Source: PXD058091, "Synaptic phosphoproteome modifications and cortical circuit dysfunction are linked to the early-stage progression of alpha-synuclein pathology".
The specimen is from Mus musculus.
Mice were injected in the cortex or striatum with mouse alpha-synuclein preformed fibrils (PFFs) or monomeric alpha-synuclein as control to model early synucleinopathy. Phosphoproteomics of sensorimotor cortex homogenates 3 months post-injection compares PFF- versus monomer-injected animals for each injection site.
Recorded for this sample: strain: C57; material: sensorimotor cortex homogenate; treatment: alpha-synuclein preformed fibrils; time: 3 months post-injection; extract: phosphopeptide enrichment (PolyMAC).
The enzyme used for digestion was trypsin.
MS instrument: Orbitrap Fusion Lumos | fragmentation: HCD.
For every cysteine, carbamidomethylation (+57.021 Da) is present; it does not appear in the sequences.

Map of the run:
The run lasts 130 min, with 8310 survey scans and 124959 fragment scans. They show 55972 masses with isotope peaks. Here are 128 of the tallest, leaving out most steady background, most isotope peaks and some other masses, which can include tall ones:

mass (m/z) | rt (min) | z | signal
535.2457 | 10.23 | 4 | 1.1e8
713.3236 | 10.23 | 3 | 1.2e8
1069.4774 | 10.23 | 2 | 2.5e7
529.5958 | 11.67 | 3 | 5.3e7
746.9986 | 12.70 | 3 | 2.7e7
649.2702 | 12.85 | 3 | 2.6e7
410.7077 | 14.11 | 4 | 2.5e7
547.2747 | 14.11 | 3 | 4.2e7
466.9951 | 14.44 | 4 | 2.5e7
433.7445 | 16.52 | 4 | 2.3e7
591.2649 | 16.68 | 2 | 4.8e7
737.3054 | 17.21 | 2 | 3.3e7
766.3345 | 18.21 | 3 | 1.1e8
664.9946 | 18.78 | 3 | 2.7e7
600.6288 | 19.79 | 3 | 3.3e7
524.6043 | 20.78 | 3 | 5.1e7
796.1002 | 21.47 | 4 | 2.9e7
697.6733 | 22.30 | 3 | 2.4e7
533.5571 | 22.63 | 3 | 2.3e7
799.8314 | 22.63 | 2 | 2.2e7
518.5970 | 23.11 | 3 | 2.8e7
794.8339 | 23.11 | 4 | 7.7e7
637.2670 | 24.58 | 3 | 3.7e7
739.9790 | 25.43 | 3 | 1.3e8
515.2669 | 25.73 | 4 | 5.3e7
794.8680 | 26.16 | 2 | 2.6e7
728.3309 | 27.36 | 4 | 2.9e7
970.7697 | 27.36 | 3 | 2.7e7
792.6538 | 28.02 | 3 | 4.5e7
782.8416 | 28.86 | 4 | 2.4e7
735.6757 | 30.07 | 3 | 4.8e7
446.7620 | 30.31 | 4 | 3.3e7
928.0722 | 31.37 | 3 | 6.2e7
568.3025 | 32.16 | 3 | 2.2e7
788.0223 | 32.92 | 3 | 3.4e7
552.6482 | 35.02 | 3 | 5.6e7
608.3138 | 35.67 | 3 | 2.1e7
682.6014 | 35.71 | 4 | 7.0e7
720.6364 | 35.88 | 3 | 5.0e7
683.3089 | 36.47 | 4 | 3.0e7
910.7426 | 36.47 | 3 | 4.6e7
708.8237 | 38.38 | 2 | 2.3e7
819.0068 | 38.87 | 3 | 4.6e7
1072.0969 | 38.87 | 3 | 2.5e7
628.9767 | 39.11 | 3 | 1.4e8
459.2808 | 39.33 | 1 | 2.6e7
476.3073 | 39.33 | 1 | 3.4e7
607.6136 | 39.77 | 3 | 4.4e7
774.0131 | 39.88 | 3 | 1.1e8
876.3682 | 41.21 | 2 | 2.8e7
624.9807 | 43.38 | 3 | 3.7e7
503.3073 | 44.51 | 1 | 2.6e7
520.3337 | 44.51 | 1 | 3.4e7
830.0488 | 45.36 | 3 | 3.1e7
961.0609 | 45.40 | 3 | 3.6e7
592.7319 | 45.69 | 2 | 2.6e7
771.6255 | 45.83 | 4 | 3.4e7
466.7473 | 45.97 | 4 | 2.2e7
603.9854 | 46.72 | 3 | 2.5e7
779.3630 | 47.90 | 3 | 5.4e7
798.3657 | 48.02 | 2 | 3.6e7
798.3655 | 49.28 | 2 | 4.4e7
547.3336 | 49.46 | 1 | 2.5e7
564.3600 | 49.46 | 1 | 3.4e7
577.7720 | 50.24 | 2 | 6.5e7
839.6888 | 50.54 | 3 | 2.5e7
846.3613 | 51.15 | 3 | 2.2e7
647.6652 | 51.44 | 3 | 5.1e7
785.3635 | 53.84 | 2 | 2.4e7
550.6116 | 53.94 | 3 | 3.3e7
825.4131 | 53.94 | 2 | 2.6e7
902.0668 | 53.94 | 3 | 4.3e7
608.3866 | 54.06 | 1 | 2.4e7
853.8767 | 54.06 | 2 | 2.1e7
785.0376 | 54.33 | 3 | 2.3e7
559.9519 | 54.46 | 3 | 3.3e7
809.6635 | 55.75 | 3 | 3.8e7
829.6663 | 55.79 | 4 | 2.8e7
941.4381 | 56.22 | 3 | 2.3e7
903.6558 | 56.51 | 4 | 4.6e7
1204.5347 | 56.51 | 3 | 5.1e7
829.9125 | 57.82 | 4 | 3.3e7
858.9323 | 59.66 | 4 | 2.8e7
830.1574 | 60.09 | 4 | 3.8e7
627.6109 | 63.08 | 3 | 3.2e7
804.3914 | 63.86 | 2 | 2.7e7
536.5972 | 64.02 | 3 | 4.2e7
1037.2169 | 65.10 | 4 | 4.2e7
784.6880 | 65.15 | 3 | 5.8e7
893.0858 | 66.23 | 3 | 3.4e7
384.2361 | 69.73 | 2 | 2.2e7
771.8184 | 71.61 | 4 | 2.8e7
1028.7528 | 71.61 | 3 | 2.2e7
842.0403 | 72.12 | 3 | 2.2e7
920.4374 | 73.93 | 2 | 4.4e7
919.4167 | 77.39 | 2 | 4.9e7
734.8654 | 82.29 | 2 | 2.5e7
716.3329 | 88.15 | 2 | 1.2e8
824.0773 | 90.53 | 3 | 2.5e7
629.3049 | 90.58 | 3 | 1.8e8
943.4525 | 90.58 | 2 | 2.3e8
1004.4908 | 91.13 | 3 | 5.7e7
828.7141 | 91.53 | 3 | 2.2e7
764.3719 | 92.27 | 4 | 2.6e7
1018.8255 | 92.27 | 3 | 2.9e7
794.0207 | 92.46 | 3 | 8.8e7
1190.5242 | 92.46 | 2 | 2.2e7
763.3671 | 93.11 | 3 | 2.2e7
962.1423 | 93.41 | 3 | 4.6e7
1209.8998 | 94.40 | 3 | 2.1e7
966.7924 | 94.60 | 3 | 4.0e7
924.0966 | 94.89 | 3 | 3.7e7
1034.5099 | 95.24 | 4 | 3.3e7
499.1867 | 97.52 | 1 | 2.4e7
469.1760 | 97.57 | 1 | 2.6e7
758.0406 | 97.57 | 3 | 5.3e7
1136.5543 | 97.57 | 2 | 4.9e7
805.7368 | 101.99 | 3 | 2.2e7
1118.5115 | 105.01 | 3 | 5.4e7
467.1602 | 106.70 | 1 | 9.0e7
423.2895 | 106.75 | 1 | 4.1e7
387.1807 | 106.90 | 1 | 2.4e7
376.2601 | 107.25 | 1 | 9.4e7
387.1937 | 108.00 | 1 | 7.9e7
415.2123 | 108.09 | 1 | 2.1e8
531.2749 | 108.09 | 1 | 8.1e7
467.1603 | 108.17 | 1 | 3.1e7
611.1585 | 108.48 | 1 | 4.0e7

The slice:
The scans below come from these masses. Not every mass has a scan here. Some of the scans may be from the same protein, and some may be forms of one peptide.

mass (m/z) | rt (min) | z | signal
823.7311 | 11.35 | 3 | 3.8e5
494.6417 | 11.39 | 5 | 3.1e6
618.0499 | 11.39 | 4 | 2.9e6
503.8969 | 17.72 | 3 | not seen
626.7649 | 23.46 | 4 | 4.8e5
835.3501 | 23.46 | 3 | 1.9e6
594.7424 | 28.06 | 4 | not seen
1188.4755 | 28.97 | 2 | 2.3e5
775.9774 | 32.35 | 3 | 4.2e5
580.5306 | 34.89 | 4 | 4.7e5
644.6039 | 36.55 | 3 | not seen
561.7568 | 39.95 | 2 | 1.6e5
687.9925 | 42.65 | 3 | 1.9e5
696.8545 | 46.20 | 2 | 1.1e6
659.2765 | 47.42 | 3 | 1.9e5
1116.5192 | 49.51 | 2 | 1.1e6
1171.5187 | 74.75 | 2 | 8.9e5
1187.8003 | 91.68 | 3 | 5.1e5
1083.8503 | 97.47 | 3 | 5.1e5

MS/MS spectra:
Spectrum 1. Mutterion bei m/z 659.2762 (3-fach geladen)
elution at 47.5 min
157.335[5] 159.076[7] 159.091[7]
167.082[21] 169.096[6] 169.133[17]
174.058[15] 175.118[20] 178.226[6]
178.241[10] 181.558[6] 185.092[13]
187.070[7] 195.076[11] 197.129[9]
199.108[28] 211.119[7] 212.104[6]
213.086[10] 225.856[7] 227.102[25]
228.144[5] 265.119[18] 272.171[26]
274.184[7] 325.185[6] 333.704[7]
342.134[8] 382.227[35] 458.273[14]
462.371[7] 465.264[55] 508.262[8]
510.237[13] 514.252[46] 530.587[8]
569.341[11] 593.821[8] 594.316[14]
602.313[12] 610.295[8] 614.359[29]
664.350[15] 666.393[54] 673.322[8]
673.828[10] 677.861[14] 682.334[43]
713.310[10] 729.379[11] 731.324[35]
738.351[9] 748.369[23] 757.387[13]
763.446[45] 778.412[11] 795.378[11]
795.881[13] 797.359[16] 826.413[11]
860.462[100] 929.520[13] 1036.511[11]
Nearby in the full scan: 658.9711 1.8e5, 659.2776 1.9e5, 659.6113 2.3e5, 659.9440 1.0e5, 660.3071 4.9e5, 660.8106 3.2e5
First choice: (+42.01)-MDPEPTEHS(+79.97)TDGVSVPR
P(correct): 60%
Alternative assignments: (+42.01)-MDPEPTEHST(+79.97)DGVSVPR, 35%
The doubt is over which residue is modified.
Protein: Isoform 2 of Amino acid transporter heavy chain SLC3A2 (Slc3a2, P10852-2)
What each peak is, assuming the first: {"682.334": "y13-H3PO4++", "731.324": "y13++", "614.359": "y6", "272.171": "y2", "175.118": "y1", "174.058": "b1", "458.273": "y4", "795.881": "y15-H3PO4++ isotope", "1036.511": "y10-H3PO4", "795.378": "y15-H3PO4++", "729.379": "y7"}

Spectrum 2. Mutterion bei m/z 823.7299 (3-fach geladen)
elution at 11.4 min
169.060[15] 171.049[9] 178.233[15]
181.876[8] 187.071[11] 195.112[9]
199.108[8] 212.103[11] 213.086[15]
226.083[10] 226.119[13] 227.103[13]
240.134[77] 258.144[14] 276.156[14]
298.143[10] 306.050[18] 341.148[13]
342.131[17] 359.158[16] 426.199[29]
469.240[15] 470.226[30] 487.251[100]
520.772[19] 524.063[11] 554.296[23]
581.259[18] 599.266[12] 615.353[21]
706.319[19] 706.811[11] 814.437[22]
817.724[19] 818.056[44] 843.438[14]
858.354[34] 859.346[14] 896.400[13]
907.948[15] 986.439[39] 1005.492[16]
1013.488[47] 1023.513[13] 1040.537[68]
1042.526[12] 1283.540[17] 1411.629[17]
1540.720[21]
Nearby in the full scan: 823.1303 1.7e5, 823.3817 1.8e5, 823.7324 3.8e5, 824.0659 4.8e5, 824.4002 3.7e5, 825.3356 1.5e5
First choice: EGEKPDEKESGDKPEAQKPNEK
P(correct): 90%
Protein: Hypoxia up-regulated protein 1 (Hyou1, Q9JKR6)
What each peak is: {"487.251": "y4", "1040.537": "y9", "1013.488": "y18++", "818.056": "parent-NH3+++", "470.226": "y4-NH3", "426.199": "b4-H2O", "554.296": "internal PEAQK", "814.437": "y7", "615.353": "y5", "520.772": "y9++", "706.319": "b13-H2O++", "817.724": "parent-H2O+++", "1411.629": "b13-H2O", "1283.540": "b12-H2O", "342.131": "internal PDE", "169.060": "b2-H2O", "469.240": "y4-H2O", "213.086": "internal PD", "258.144": "y2-H2O", "276.156": "y2", "1023.513": "y9-NH3", "227.103": "internal PE", "341.148": "internal PNE", "896.400": "b8-NH3", "599.266": "internal PDEKE", "706.811": "b13-NH3++", "187.071": "b2", "212.103": "internal PN", "199.108": "internal PE-CO"}

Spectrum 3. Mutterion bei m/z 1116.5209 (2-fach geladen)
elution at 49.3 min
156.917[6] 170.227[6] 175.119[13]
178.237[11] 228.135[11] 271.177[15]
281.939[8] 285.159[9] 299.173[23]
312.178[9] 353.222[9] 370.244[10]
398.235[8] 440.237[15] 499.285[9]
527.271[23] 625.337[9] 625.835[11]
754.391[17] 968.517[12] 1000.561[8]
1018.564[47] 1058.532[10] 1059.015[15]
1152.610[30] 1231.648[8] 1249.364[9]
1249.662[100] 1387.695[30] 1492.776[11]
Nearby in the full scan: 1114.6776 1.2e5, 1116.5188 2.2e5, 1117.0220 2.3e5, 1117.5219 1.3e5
First choice: LGGAVEDSSS(+79.97)PPSTLNLSGAHR
P(correct): 85%
Alternative assignments: LGGAVEDS(+79.97)SSPPSTLNLSGAHR, 10%
The doubt is over which residue is modified.
Protein: Caytaxin (Atcay, Q8BHE3)
What each peak is, assuming the first: {"1249.662": "y12", "1152.610": "y11", "299.173": "b4", "527.271": "y5", "754.391": "y7", "271.177": "a4", "440.237": "y4", "175.119": "y1", "968.517": "y9", "228.135": "b3", "625.835": "y12++ isotope", "370.244": "a5", "312.178": "y2", "625.337": "y12++", "1231.648": "y12-H2O", "398.235": "b5"}

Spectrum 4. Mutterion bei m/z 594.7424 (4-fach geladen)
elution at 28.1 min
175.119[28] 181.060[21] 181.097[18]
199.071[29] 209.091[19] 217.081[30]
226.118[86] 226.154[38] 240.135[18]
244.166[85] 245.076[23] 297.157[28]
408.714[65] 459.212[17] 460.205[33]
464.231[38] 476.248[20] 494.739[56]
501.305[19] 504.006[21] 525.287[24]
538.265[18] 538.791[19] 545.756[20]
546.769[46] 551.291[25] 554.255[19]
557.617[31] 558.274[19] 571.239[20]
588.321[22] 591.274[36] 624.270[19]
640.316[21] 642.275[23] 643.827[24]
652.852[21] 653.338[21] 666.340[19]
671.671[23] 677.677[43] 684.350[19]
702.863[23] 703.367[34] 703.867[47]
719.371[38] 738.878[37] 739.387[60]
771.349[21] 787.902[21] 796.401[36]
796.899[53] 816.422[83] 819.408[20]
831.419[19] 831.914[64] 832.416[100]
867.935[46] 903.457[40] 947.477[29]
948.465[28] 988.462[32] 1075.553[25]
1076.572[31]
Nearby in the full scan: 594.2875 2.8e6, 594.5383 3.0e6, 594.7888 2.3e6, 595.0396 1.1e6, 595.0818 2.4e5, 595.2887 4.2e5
First choice: EGEEPTVY(+79.97)SDDEEPKDETAR
P(correct): 40%
Alternative assignments: EGEEPTVYS(+79.97)DDEEPKDETAR, 30%; EGEEPT(+79.97)VYSDDEEPKDETAR, 15%
The doubt is over which residue is modified.
Protein: Membrane-associated progesterone receptor component 1 (Pgrmc1, O55022)
What each peak is, assuming the first: {"816.422": "y7", "408.714": "y7++", "719.371": "y6", "464.231": "y8-H2O++", "591.274": "y5", "175.119": "y1", "476.248": "y4"}

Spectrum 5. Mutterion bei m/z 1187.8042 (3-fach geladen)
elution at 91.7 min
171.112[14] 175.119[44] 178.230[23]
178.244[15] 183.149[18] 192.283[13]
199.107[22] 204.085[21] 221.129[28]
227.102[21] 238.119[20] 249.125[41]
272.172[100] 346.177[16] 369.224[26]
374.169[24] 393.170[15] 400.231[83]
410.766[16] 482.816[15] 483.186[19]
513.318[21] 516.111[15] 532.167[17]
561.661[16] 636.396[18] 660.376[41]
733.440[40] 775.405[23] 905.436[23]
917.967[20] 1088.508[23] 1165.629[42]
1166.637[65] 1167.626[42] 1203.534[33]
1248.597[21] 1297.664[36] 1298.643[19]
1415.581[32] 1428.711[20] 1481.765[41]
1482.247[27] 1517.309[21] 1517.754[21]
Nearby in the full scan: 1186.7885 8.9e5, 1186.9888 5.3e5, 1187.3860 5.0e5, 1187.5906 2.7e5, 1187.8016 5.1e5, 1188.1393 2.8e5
First choice: TFT(+79.97)PLPEFEQDEDDGEVTEDS(+79.97)DEDFIQPR selected as M+1
P(correct): 60%
Alternative assignments: TFTPLPEFEQDEDDGEVT(+79.97)EDS(+79.97)DEDFIQPR selected as M+1, 30%
The doubt is over which residue is modified.
Protein: E3 ubiquitin-protein ligase TRIM33 (Trim33, Q99PP7)
What each peak is, assuming the first: {"272.172": "y2", "400.231": "y3", "175.119": "y1", "249.125": "b2", "660.376": "y5", "1203.534": "y10-H3PO4", "221.129": "a2", "374.169": "internal PEF", "1088.508": "y9-H3PO4", "775.405": "y6", "513.318": "y4"}

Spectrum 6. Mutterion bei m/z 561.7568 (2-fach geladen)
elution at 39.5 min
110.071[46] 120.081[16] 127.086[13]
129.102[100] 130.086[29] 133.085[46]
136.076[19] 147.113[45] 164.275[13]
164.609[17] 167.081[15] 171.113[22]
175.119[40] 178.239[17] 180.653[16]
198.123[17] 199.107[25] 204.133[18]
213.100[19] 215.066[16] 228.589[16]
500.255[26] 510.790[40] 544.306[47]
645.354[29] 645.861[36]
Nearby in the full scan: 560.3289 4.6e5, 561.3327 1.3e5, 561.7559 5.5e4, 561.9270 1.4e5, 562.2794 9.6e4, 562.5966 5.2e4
First choice: no reliable match

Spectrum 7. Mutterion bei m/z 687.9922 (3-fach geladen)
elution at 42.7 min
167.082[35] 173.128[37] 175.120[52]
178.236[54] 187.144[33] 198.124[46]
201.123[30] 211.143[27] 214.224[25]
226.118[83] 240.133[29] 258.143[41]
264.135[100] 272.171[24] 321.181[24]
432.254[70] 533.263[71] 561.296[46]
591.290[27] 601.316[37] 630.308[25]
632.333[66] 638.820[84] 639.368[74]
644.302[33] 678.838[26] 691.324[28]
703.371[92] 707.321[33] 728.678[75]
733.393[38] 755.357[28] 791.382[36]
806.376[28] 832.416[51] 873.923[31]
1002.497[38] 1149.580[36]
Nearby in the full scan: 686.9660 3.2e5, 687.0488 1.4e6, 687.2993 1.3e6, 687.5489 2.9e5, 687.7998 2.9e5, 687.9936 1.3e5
First choice: SLS(+79.97)VQHVPSSQEAAEGSIR
P(correct): 70%
Alternative assignments: S(+79.97)LSVQHVPSSQEAAEGSIR, 10%; SLSVQHVPS(+79.97)SQEAAEGSIR, 5%
The doubt is over which residue is modified.
Protein: Neuronal acetylcholine receptor subunit alpha-4 (Chrna4, O70174)
What each peak is, assuming the first: {"703.371": "y7", "432.254": "y4", "632.333": "y6", "175.120": "y1", "832.416": "y8", "561.296": "y5", "258.143": "internal GSI", "733.393": "b7-H3PO4", "173.128": "a2", "201.123": "b2", "240.133": "internal GSI-H2O"}

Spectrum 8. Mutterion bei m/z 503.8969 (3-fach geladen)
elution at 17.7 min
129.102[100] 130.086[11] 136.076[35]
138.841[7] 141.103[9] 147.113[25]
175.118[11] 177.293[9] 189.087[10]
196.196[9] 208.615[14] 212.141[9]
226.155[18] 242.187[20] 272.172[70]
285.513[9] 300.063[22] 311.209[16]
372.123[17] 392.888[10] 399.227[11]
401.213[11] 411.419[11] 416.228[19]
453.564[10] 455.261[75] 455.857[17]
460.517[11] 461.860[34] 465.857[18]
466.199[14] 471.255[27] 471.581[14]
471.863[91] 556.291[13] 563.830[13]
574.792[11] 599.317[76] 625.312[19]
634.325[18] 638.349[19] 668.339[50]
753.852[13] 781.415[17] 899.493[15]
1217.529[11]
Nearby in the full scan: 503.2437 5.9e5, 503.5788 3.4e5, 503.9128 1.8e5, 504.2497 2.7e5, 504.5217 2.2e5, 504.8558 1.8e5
First choice: not identified

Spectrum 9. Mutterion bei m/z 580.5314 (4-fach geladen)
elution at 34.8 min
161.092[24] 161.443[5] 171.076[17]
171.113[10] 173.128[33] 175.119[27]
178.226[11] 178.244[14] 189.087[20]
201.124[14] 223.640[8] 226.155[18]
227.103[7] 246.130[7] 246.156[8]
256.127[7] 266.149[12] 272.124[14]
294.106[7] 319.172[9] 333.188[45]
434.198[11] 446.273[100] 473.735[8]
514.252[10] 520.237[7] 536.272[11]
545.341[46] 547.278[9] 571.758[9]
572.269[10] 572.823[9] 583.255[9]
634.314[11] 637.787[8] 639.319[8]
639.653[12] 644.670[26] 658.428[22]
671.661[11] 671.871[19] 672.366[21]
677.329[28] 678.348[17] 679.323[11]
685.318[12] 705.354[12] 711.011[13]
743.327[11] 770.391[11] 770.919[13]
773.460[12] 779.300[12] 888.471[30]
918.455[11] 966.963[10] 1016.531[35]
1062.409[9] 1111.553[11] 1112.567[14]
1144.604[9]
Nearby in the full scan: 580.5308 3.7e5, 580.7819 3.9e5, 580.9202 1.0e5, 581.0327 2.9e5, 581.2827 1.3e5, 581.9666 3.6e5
First choice: TSTPTGHGAS(+79.97)PTKQDDLVISAR
P(correct): 80%
Alternative assignments: TST(+79.97)PTGHGASPTKQDDLVISAR, 10%; TSTPT(+79.97)GHGASPTKQDDLVISAR, 5%
The doubt is over which residue is modified.
Protein: Diacylglycerol lipase-alpha (Dagla, Q6WQJ1)
What each peak is, assuming the first: {"446.273": "y4", "545.341": "y5", "333.188": "y3", "1016.531": "y9", "173.128": "internal IS-CO", "677.329": "y19+++", "175.119": "y1", "161.092": "a2", "658.428": "y6", "189.087": "b2", "671.871": "y12++", "171.076": "b2-H2O", "201.124": "internal IS", "272.124": "b3-H2O", "711.011": "y20+++", "685.318": "internal PTKQDD", "966.963": "y18++", "572.823": "y10++", "246.156": "y2", "223.640": "y4++"}

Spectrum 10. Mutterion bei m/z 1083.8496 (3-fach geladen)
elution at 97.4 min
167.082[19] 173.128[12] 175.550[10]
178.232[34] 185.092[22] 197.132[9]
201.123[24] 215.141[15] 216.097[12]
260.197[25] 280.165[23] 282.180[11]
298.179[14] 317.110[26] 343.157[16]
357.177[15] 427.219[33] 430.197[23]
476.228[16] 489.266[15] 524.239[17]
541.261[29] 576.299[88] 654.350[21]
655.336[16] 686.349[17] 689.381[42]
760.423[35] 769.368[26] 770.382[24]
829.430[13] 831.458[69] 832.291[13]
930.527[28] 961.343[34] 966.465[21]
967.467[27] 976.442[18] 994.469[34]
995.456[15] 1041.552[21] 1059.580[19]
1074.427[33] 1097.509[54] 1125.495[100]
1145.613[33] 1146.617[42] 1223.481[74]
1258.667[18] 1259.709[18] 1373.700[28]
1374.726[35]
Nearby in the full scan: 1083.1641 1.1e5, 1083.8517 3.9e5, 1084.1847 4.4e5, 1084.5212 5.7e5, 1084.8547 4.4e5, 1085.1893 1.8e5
First choice: RSYS(+79.97)SSSGSLMPSLENLDLSQVAAISNDLK
P(correct): 20%
Alternative assignments: RS(+79.97)YSSSSGSLMPSLENLDLSQVAAISNDLK, 20%; RSYSSSS(+79.97)GSLMPSLENLDLSQVAAISNDLK, 15%; RSYSS(+79.97)SSGSLMPSLENLDLSQVAAISNDLK, 15%
The doubt is over which residue is modified.
Protein: Neurofilament light polypeptide (Nefl, P08551), if the peptide is right
What each peak is, assuming the first: {"1125.495": "b11-H3PO4", "576.299": "y5", "1223.481": "b11", "831.458": "y8", "1146.617": "y11 isotope", "689.381": "y6", "760.423": "y7", "961.343": "b9-H2O", "994.469": "b10-H3PO4", "1074.427": "b10-H2O", "427.219": "internal PSLE", "1145.613": "y11", "541.261": "internal PSLEN", "930.527": "y9", "317.110": "internal SND", "260.197": "y2", "201.123": "internal SL", "185.092": "internal PS", "654.350": "internal PSLENL", "1041.552": "y10-NH3", "167.082": "internal PS-H2O", "476.228": "b4-H3PO4", "357.177": "internal LEN", "489.266": "y4", "173.128": "internal SL-CO", "216.097": "internal SQ"}

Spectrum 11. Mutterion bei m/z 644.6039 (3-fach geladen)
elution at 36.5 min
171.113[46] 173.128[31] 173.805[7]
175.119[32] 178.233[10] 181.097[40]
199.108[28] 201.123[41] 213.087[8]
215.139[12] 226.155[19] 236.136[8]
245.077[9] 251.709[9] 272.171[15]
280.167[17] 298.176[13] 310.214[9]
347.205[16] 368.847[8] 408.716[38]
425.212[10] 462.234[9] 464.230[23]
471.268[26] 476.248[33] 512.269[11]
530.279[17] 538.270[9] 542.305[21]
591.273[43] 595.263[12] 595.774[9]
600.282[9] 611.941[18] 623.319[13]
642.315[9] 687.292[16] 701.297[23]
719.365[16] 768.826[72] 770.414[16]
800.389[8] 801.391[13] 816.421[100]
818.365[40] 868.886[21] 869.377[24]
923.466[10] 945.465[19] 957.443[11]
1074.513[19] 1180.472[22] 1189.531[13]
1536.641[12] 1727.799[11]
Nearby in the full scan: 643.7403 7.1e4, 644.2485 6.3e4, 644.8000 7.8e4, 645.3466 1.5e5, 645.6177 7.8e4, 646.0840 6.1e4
First choice: PTVYS(+79.97)DDEEPKDETAR
P(correct): 99%
Protein: Membrane-associated progesterone receptor component 1 (Pgrmc1, O55022)
What each peak is: {"816.421": "y7", "768.826": "y13-H3PO4++", "171.113": "a2", "591.273": "y5", "201.123": "internal TV", "818.365": "y14-H3PO4++", "181.097": "b2-H2O", "408.716": "y7++", "476.248": "y4", "175.119": "y1", "173.128": "internal TV-CO", "199.108": "b2", "464.230": "y8-H2O++", "868.886": "y15-H3PO4++", "945.465": "y8", "226.155": "internal PK", "1074.513": "y9", "611.941": "parent-H3PO4+++", "280.167": "b3-H2O", "347.205": "y3", "719.365": "y6", "687.292": "y12-H3PO4++", "1189.531": "y10", "298.176": "b3", "1536.641": "y13-H3PO4", "595.263": "y10++", "245.077": "internal DE"}

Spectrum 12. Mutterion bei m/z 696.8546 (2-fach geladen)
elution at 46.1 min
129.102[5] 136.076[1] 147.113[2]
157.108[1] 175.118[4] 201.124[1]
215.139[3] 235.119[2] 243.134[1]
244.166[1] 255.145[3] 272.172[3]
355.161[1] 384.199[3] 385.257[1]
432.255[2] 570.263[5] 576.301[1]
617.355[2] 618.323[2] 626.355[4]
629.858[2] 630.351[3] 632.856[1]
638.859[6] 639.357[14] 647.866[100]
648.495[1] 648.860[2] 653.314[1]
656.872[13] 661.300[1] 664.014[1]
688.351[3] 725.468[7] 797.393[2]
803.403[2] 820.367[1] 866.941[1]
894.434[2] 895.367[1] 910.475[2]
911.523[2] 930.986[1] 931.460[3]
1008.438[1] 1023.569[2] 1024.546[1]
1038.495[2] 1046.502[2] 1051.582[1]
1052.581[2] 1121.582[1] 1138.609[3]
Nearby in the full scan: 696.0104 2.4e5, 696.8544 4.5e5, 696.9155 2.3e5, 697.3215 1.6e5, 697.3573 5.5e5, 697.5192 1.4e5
First choice: RSAS(+79.97)ADNLILPR
P(correct): 75%
Alternative assignments: RS(+79.97)ASADNLILPR, 25%
The doubt is over which residue is modified.
Protein: Cyclin-Y (Ccny, Q8BGU5)
What each peak is, assuming the first: {"647.866": "parent-H3PO4++", "725.468": "y6", "570.263": "b6-H3PO4", "175.118": "y1", "688.351": "parent-NH3++", "384.199": "b4-H3PO4", "1138.609": "y11-H3PO4", "272.172": "y2", "255.145": "y2-NH3", "911.523": "y8", "910.475": "b9-H3PO4", "1023.569": "b10-H3PO4", "797.393": "b8-H3PO4", "385.257": "y3", "1008.438": "b9", "157.108": "y1-H2O", "1051.582": "y10-H3PO4", "895.367": "b8"}

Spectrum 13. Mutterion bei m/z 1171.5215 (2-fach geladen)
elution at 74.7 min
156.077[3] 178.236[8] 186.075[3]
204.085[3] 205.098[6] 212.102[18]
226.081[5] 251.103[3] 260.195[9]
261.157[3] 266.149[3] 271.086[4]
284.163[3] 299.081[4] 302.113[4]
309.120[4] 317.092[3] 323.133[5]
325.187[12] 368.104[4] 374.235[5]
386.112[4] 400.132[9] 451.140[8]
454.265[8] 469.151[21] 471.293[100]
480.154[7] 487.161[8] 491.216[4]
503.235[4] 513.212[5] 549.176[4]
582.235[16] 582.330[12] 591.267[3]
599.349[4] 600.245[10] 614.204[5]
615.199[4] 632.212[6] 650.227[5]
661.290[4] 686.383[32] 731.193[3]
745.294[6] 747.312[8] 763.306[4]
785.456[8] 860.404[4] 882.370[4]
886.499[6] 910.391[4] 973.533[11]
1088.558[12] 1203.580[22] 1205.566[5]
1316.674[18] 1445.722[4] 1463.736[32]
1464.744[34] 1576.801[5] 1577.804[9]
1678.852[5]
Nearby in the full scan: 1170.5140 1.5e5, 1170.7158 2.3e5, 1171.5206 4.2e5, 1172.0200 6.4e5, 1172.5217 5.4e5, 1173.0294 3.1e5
First choice: YSS(+79.97)CSTIFLDDSTVSQPNLK
P(correct): 65%
Alternative assignments: YSSCS(+79.97)TIFLDDSTVSQPNLK, 20%; YSSCST(+79.97)IFLDDSTVSQPNLK, 5%; YS(+79.97)SCSTIFLDDSTVSQPNLK, 5%
The doubt is over which residue is modified.
Protein: Cyclin-Y (Ccny, Q8BGU5)
What each peak is, assuming the first: {"471.293": "y4", "1464.744": "y13 isotope", "686.383": "y6", "1463.736": "y13", "1203.580": "y11", "212.102": "internal PN", "1316.674": "y12", "582.330": "y5-NH3", "325.187": "internal PNL", "1088.558": "y10", "973.533": "y9", "260.195": "y2", "1577.804": "y14 isotope", "454.265": "y4-NH3", "785.456": "y7", "480.154": "b4-H3PO4", "886.499": "y8", "1576.801": "y14", "374.235": "y3", "1445.722": "y13-H2O", "599.349": "y5", "491.216": "internal FLDD", "251.103": "b2"}

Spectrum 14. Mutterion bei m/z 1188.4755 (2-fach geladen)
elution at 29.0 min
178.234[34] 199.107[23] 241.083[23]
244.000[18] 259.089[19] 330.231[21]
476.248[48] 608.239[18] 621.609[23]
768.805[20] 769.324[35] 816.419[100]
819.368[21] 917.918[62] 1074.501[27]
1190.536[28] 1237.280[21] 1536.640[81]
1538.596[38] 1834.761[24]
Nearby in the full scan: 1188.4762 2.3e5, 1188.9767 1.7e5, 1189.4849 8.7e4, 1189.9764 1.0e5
Against scan 11, this peptide measures about 444.15 Da heavier. The peaks in common include scan 11's y4, y7 and y9.
First choice: EGEEPTVYS(+79.97)DDEEPKDETAR
P(correct): 90%
Protein: Membrane-associated progesterone receptor component 1 (Pgrmc1, O55022)
What each peak is: {"816.419": "y7", "1536.640": "y13-H3PO4", "476.248": "y4", "1074.501": "y9", "1834.761": "y15", "199.107": "internal PT"}

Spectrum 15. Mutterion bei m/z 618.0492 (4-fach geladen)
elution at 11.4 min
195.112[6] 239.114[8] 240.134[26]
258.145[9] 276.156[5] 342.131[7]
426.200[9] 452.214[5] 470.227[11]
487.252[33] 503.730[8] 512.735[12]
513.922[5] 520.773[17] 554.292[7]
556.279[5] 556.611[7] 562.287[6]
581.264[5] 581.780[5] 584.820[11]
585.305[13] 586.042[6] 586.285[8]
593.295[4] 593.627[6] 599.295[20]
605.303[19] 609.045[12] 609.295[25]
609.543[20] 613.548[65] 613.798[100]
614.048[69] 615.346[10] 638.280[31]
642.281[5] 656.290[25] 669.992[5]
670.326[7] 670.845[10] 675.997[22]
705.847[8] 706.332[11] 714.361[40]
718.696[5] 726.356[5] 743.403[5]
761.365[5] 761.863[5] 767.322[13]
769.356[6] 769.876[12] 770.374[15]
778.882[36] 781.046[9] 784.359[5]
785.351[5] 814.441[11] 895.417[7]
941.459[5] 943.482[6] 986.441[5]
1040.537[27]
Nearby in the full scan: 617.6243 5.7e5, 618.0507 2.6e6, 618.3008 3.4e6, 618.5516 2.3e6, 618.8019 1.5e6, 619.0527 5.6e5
The same neutral mass as scan 2, in a different charge state and at about the same time. Shared peaks include scan 2's y2, y4, y5, y7, y9 and y9++.
First choice: EGEKPDEKESGDKPEAQKPNEK
P(correct): 99%
Protein: Hypoxia up-regulated protein 1 (Hyou1, Q9JKR6)
What each peak is: {"613.798": "parent-NH3++++", "614.048": "parent-NH3++++ isotope", "613.548": "parent-H2O++++", "714.361": "y13++", "778.882": "y14++", "487.252": "y4", "638.280": "b6-H2O", "1040.537": "y9", "656.290": "b6", "675.997": "y18+++", "605.303": "y16+++", "520.773": "y9++", "770.374": "y14-NH3++", "767.322": "b7-H2O", "769.876": "y14-H2O++", "512.735": "b9-H2O++", "584.820": "y10++", "470.227": "y4-NH3", "814.441": "y7", "615.346": "y5", "670.845": "y12++", "426.200": "b4-H2O", "258.145": "y2-H2O", "705.847": "y13-NH3++", "895.417": "b8-H2O", "342.131": "internal PDE", "554.292": "internal PEAQK", "943.482": "y8", "562.287": "y15+++", "276.156": "y2", "718.696": "y19+++", "743.403": "y6"}

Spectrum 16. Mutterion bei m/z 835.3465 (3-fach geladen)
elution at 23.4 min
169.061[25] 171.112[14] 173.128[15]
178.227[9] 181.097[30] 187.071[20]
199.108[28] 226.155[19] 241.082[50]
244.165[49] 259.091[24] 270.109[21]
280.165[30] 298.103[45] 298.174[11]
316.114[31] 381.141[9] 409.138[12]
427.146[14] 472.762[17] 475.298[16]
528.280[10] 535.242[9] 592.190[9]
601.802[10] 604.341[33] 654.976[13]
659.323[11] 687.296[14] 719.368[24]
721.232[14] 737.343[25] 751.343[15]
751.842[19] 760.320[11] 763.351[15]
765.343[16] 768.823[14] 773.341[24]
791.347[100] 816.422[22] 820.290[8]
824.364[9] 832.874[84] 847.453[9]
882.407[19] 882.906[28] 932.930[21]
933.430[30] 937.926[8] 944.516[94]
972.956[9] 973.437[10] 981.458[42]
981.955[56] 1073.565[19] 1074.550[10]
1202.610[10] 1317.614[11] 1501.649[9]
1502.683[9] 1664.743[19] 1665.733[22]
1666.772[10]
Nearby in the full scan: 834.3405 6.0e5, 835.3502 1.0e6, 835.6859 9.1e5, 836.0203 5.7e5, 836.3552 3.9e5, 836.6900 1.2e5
First choice: EGEEPTVYS(+79.97)DDEEPKDETARK
P(correct): 90%
Protein: Membrane-associated progesterone receptor component 1 (Pgrmc1, O55022)
What each peak is: {"944.516": "y8", "832.874": "y14-H3PO4++", "981.955": "y17-H3PO4++ isotope", "241.082": "internal EE-H2O", "298.103": "b3-H2O", "981.458": "y17-H3PO4++", "604.341": "y5", "316.114": "b3", "933.430": "y16-H3PO4++ isotope", "181.097": "internal PT-H2O", "280.165": "internal PTV-H2O", "199.108": "internal PT", "882.906": "y15-H3PO4++ isotope", "169.061": "b2-H2O", "719.368": "y6", "259.091": "internal EE", "1665.733": "y14-H3PO4 isotope", "932.930": "y16-H3PO4++", "187.071": "b2", "1073.565": "y9", "882.407": "y15-H3PO4++", "226.155": "internal PK", "751.842": "y13-H3PO4++ isotope", "1664.743": "y14-H3PO4", "472.762": "y8++", "475.298": "y4", "751.343": "y13-H3PO4++", "171.112": "internal PT-CO", "427.146": "b4-H2O", "298.174": "internal PTV", "659.323": "y11++", "1317.614": "y11", "1202.610": "y10", "601.802": "y10++", "528.280": "y9-H2O++", "847.453": "y7"}

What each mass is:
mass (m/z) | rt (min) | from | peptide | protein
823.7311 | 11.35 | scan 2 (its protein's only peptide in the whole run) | EGEKPDEKESGDKPEAQKPNEK | Hyou1 (rests on one peptide)
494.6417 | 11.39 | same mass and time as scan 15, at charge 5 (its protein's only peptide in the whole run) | EGEKPDEKESGDKPEAQKPNEK | Hyou1 (rests on one peptide)
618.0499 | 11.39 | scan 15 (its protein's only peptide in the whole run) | EGEKPDEKESGDKPEAQKPNEK | Hyou1 (rests on one peptide)
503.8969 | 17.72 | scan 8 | unassigned | -
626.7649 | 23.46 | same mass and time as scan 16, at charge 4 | EGEEPTVYS(+79.97)DDEEPKDETARK | Pgrmc1
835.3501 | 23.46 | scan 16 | EGEEPTVYS(+79.97)DDEEPKDETARK | Pgrmc1
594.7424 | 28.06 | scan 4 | EGEEPTVY(+79.97)SDDEEPKDETAR (site uncertain) | Pgrmc1
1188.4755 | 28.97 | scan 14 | EGEEPTVYS(+79.97)DDEEPKDETAR | Pgrmc1
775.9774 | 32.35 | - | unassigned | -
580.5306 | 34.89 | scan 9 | TSTPTGHGAS(+79.97)PTKQDDLVISAR (site uncertain) | Dagla
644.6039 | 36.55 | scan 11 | PTVYS(+79.97)DDEEPKDETAR | Pgrmc1
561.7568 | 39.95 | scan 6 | unassigned | -
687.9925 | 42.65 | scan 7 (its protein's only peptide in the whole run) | SLS(+79.97)VQHVPSSQEAAEGSIR (site uncertain) | Chrna4 (rests on one peptide)
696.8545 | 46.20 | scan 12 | RSAS(+79.97)ADNLILPR (site uncertain) | Ccny
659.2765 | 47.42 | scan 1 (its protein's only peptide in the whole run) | (+42.01)-MDPEPTEHS(+79.97)TDGVSVPR (site uncertain) | Slc3a2 (rests on one peptide)
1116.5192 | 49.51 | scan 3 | LGGAVEDSSS(+79.97)PPSTLNLSGAHR (site uncertain) | Atcay
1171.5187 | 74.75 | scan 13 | YSS(+79.97)CSTIFLDDSTVSQPNLK (site uncertain) | Ccny
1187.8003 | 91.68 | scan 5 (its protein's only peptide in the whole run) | TFT(+79.97)PLPEFEQDEDDGEVTEDS(+79.97)DEDFIQPR selected as M+1 (site uncertain) | Trim33 (rests on one peptide)
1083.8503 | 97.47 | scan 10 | RSYS(+79.97)SSSGSLMPSLENLDLSQVAAISNDLK (only a guess) | Nefl, if the peptide is right

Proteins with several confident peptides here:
- Scans 4, 11, 14 and 16: 3 peptides of Membrane-associated progesterone receptor component 1 (Pgrmc1, O55022). These scans cover residues 173-193 of its 195 residues.
- Scans 12 and 13: 2 peptides of Cyclin-Y (Ccny, Q8BGU5). These scans cover residues 98-117 and 323-334 of its 341 residues.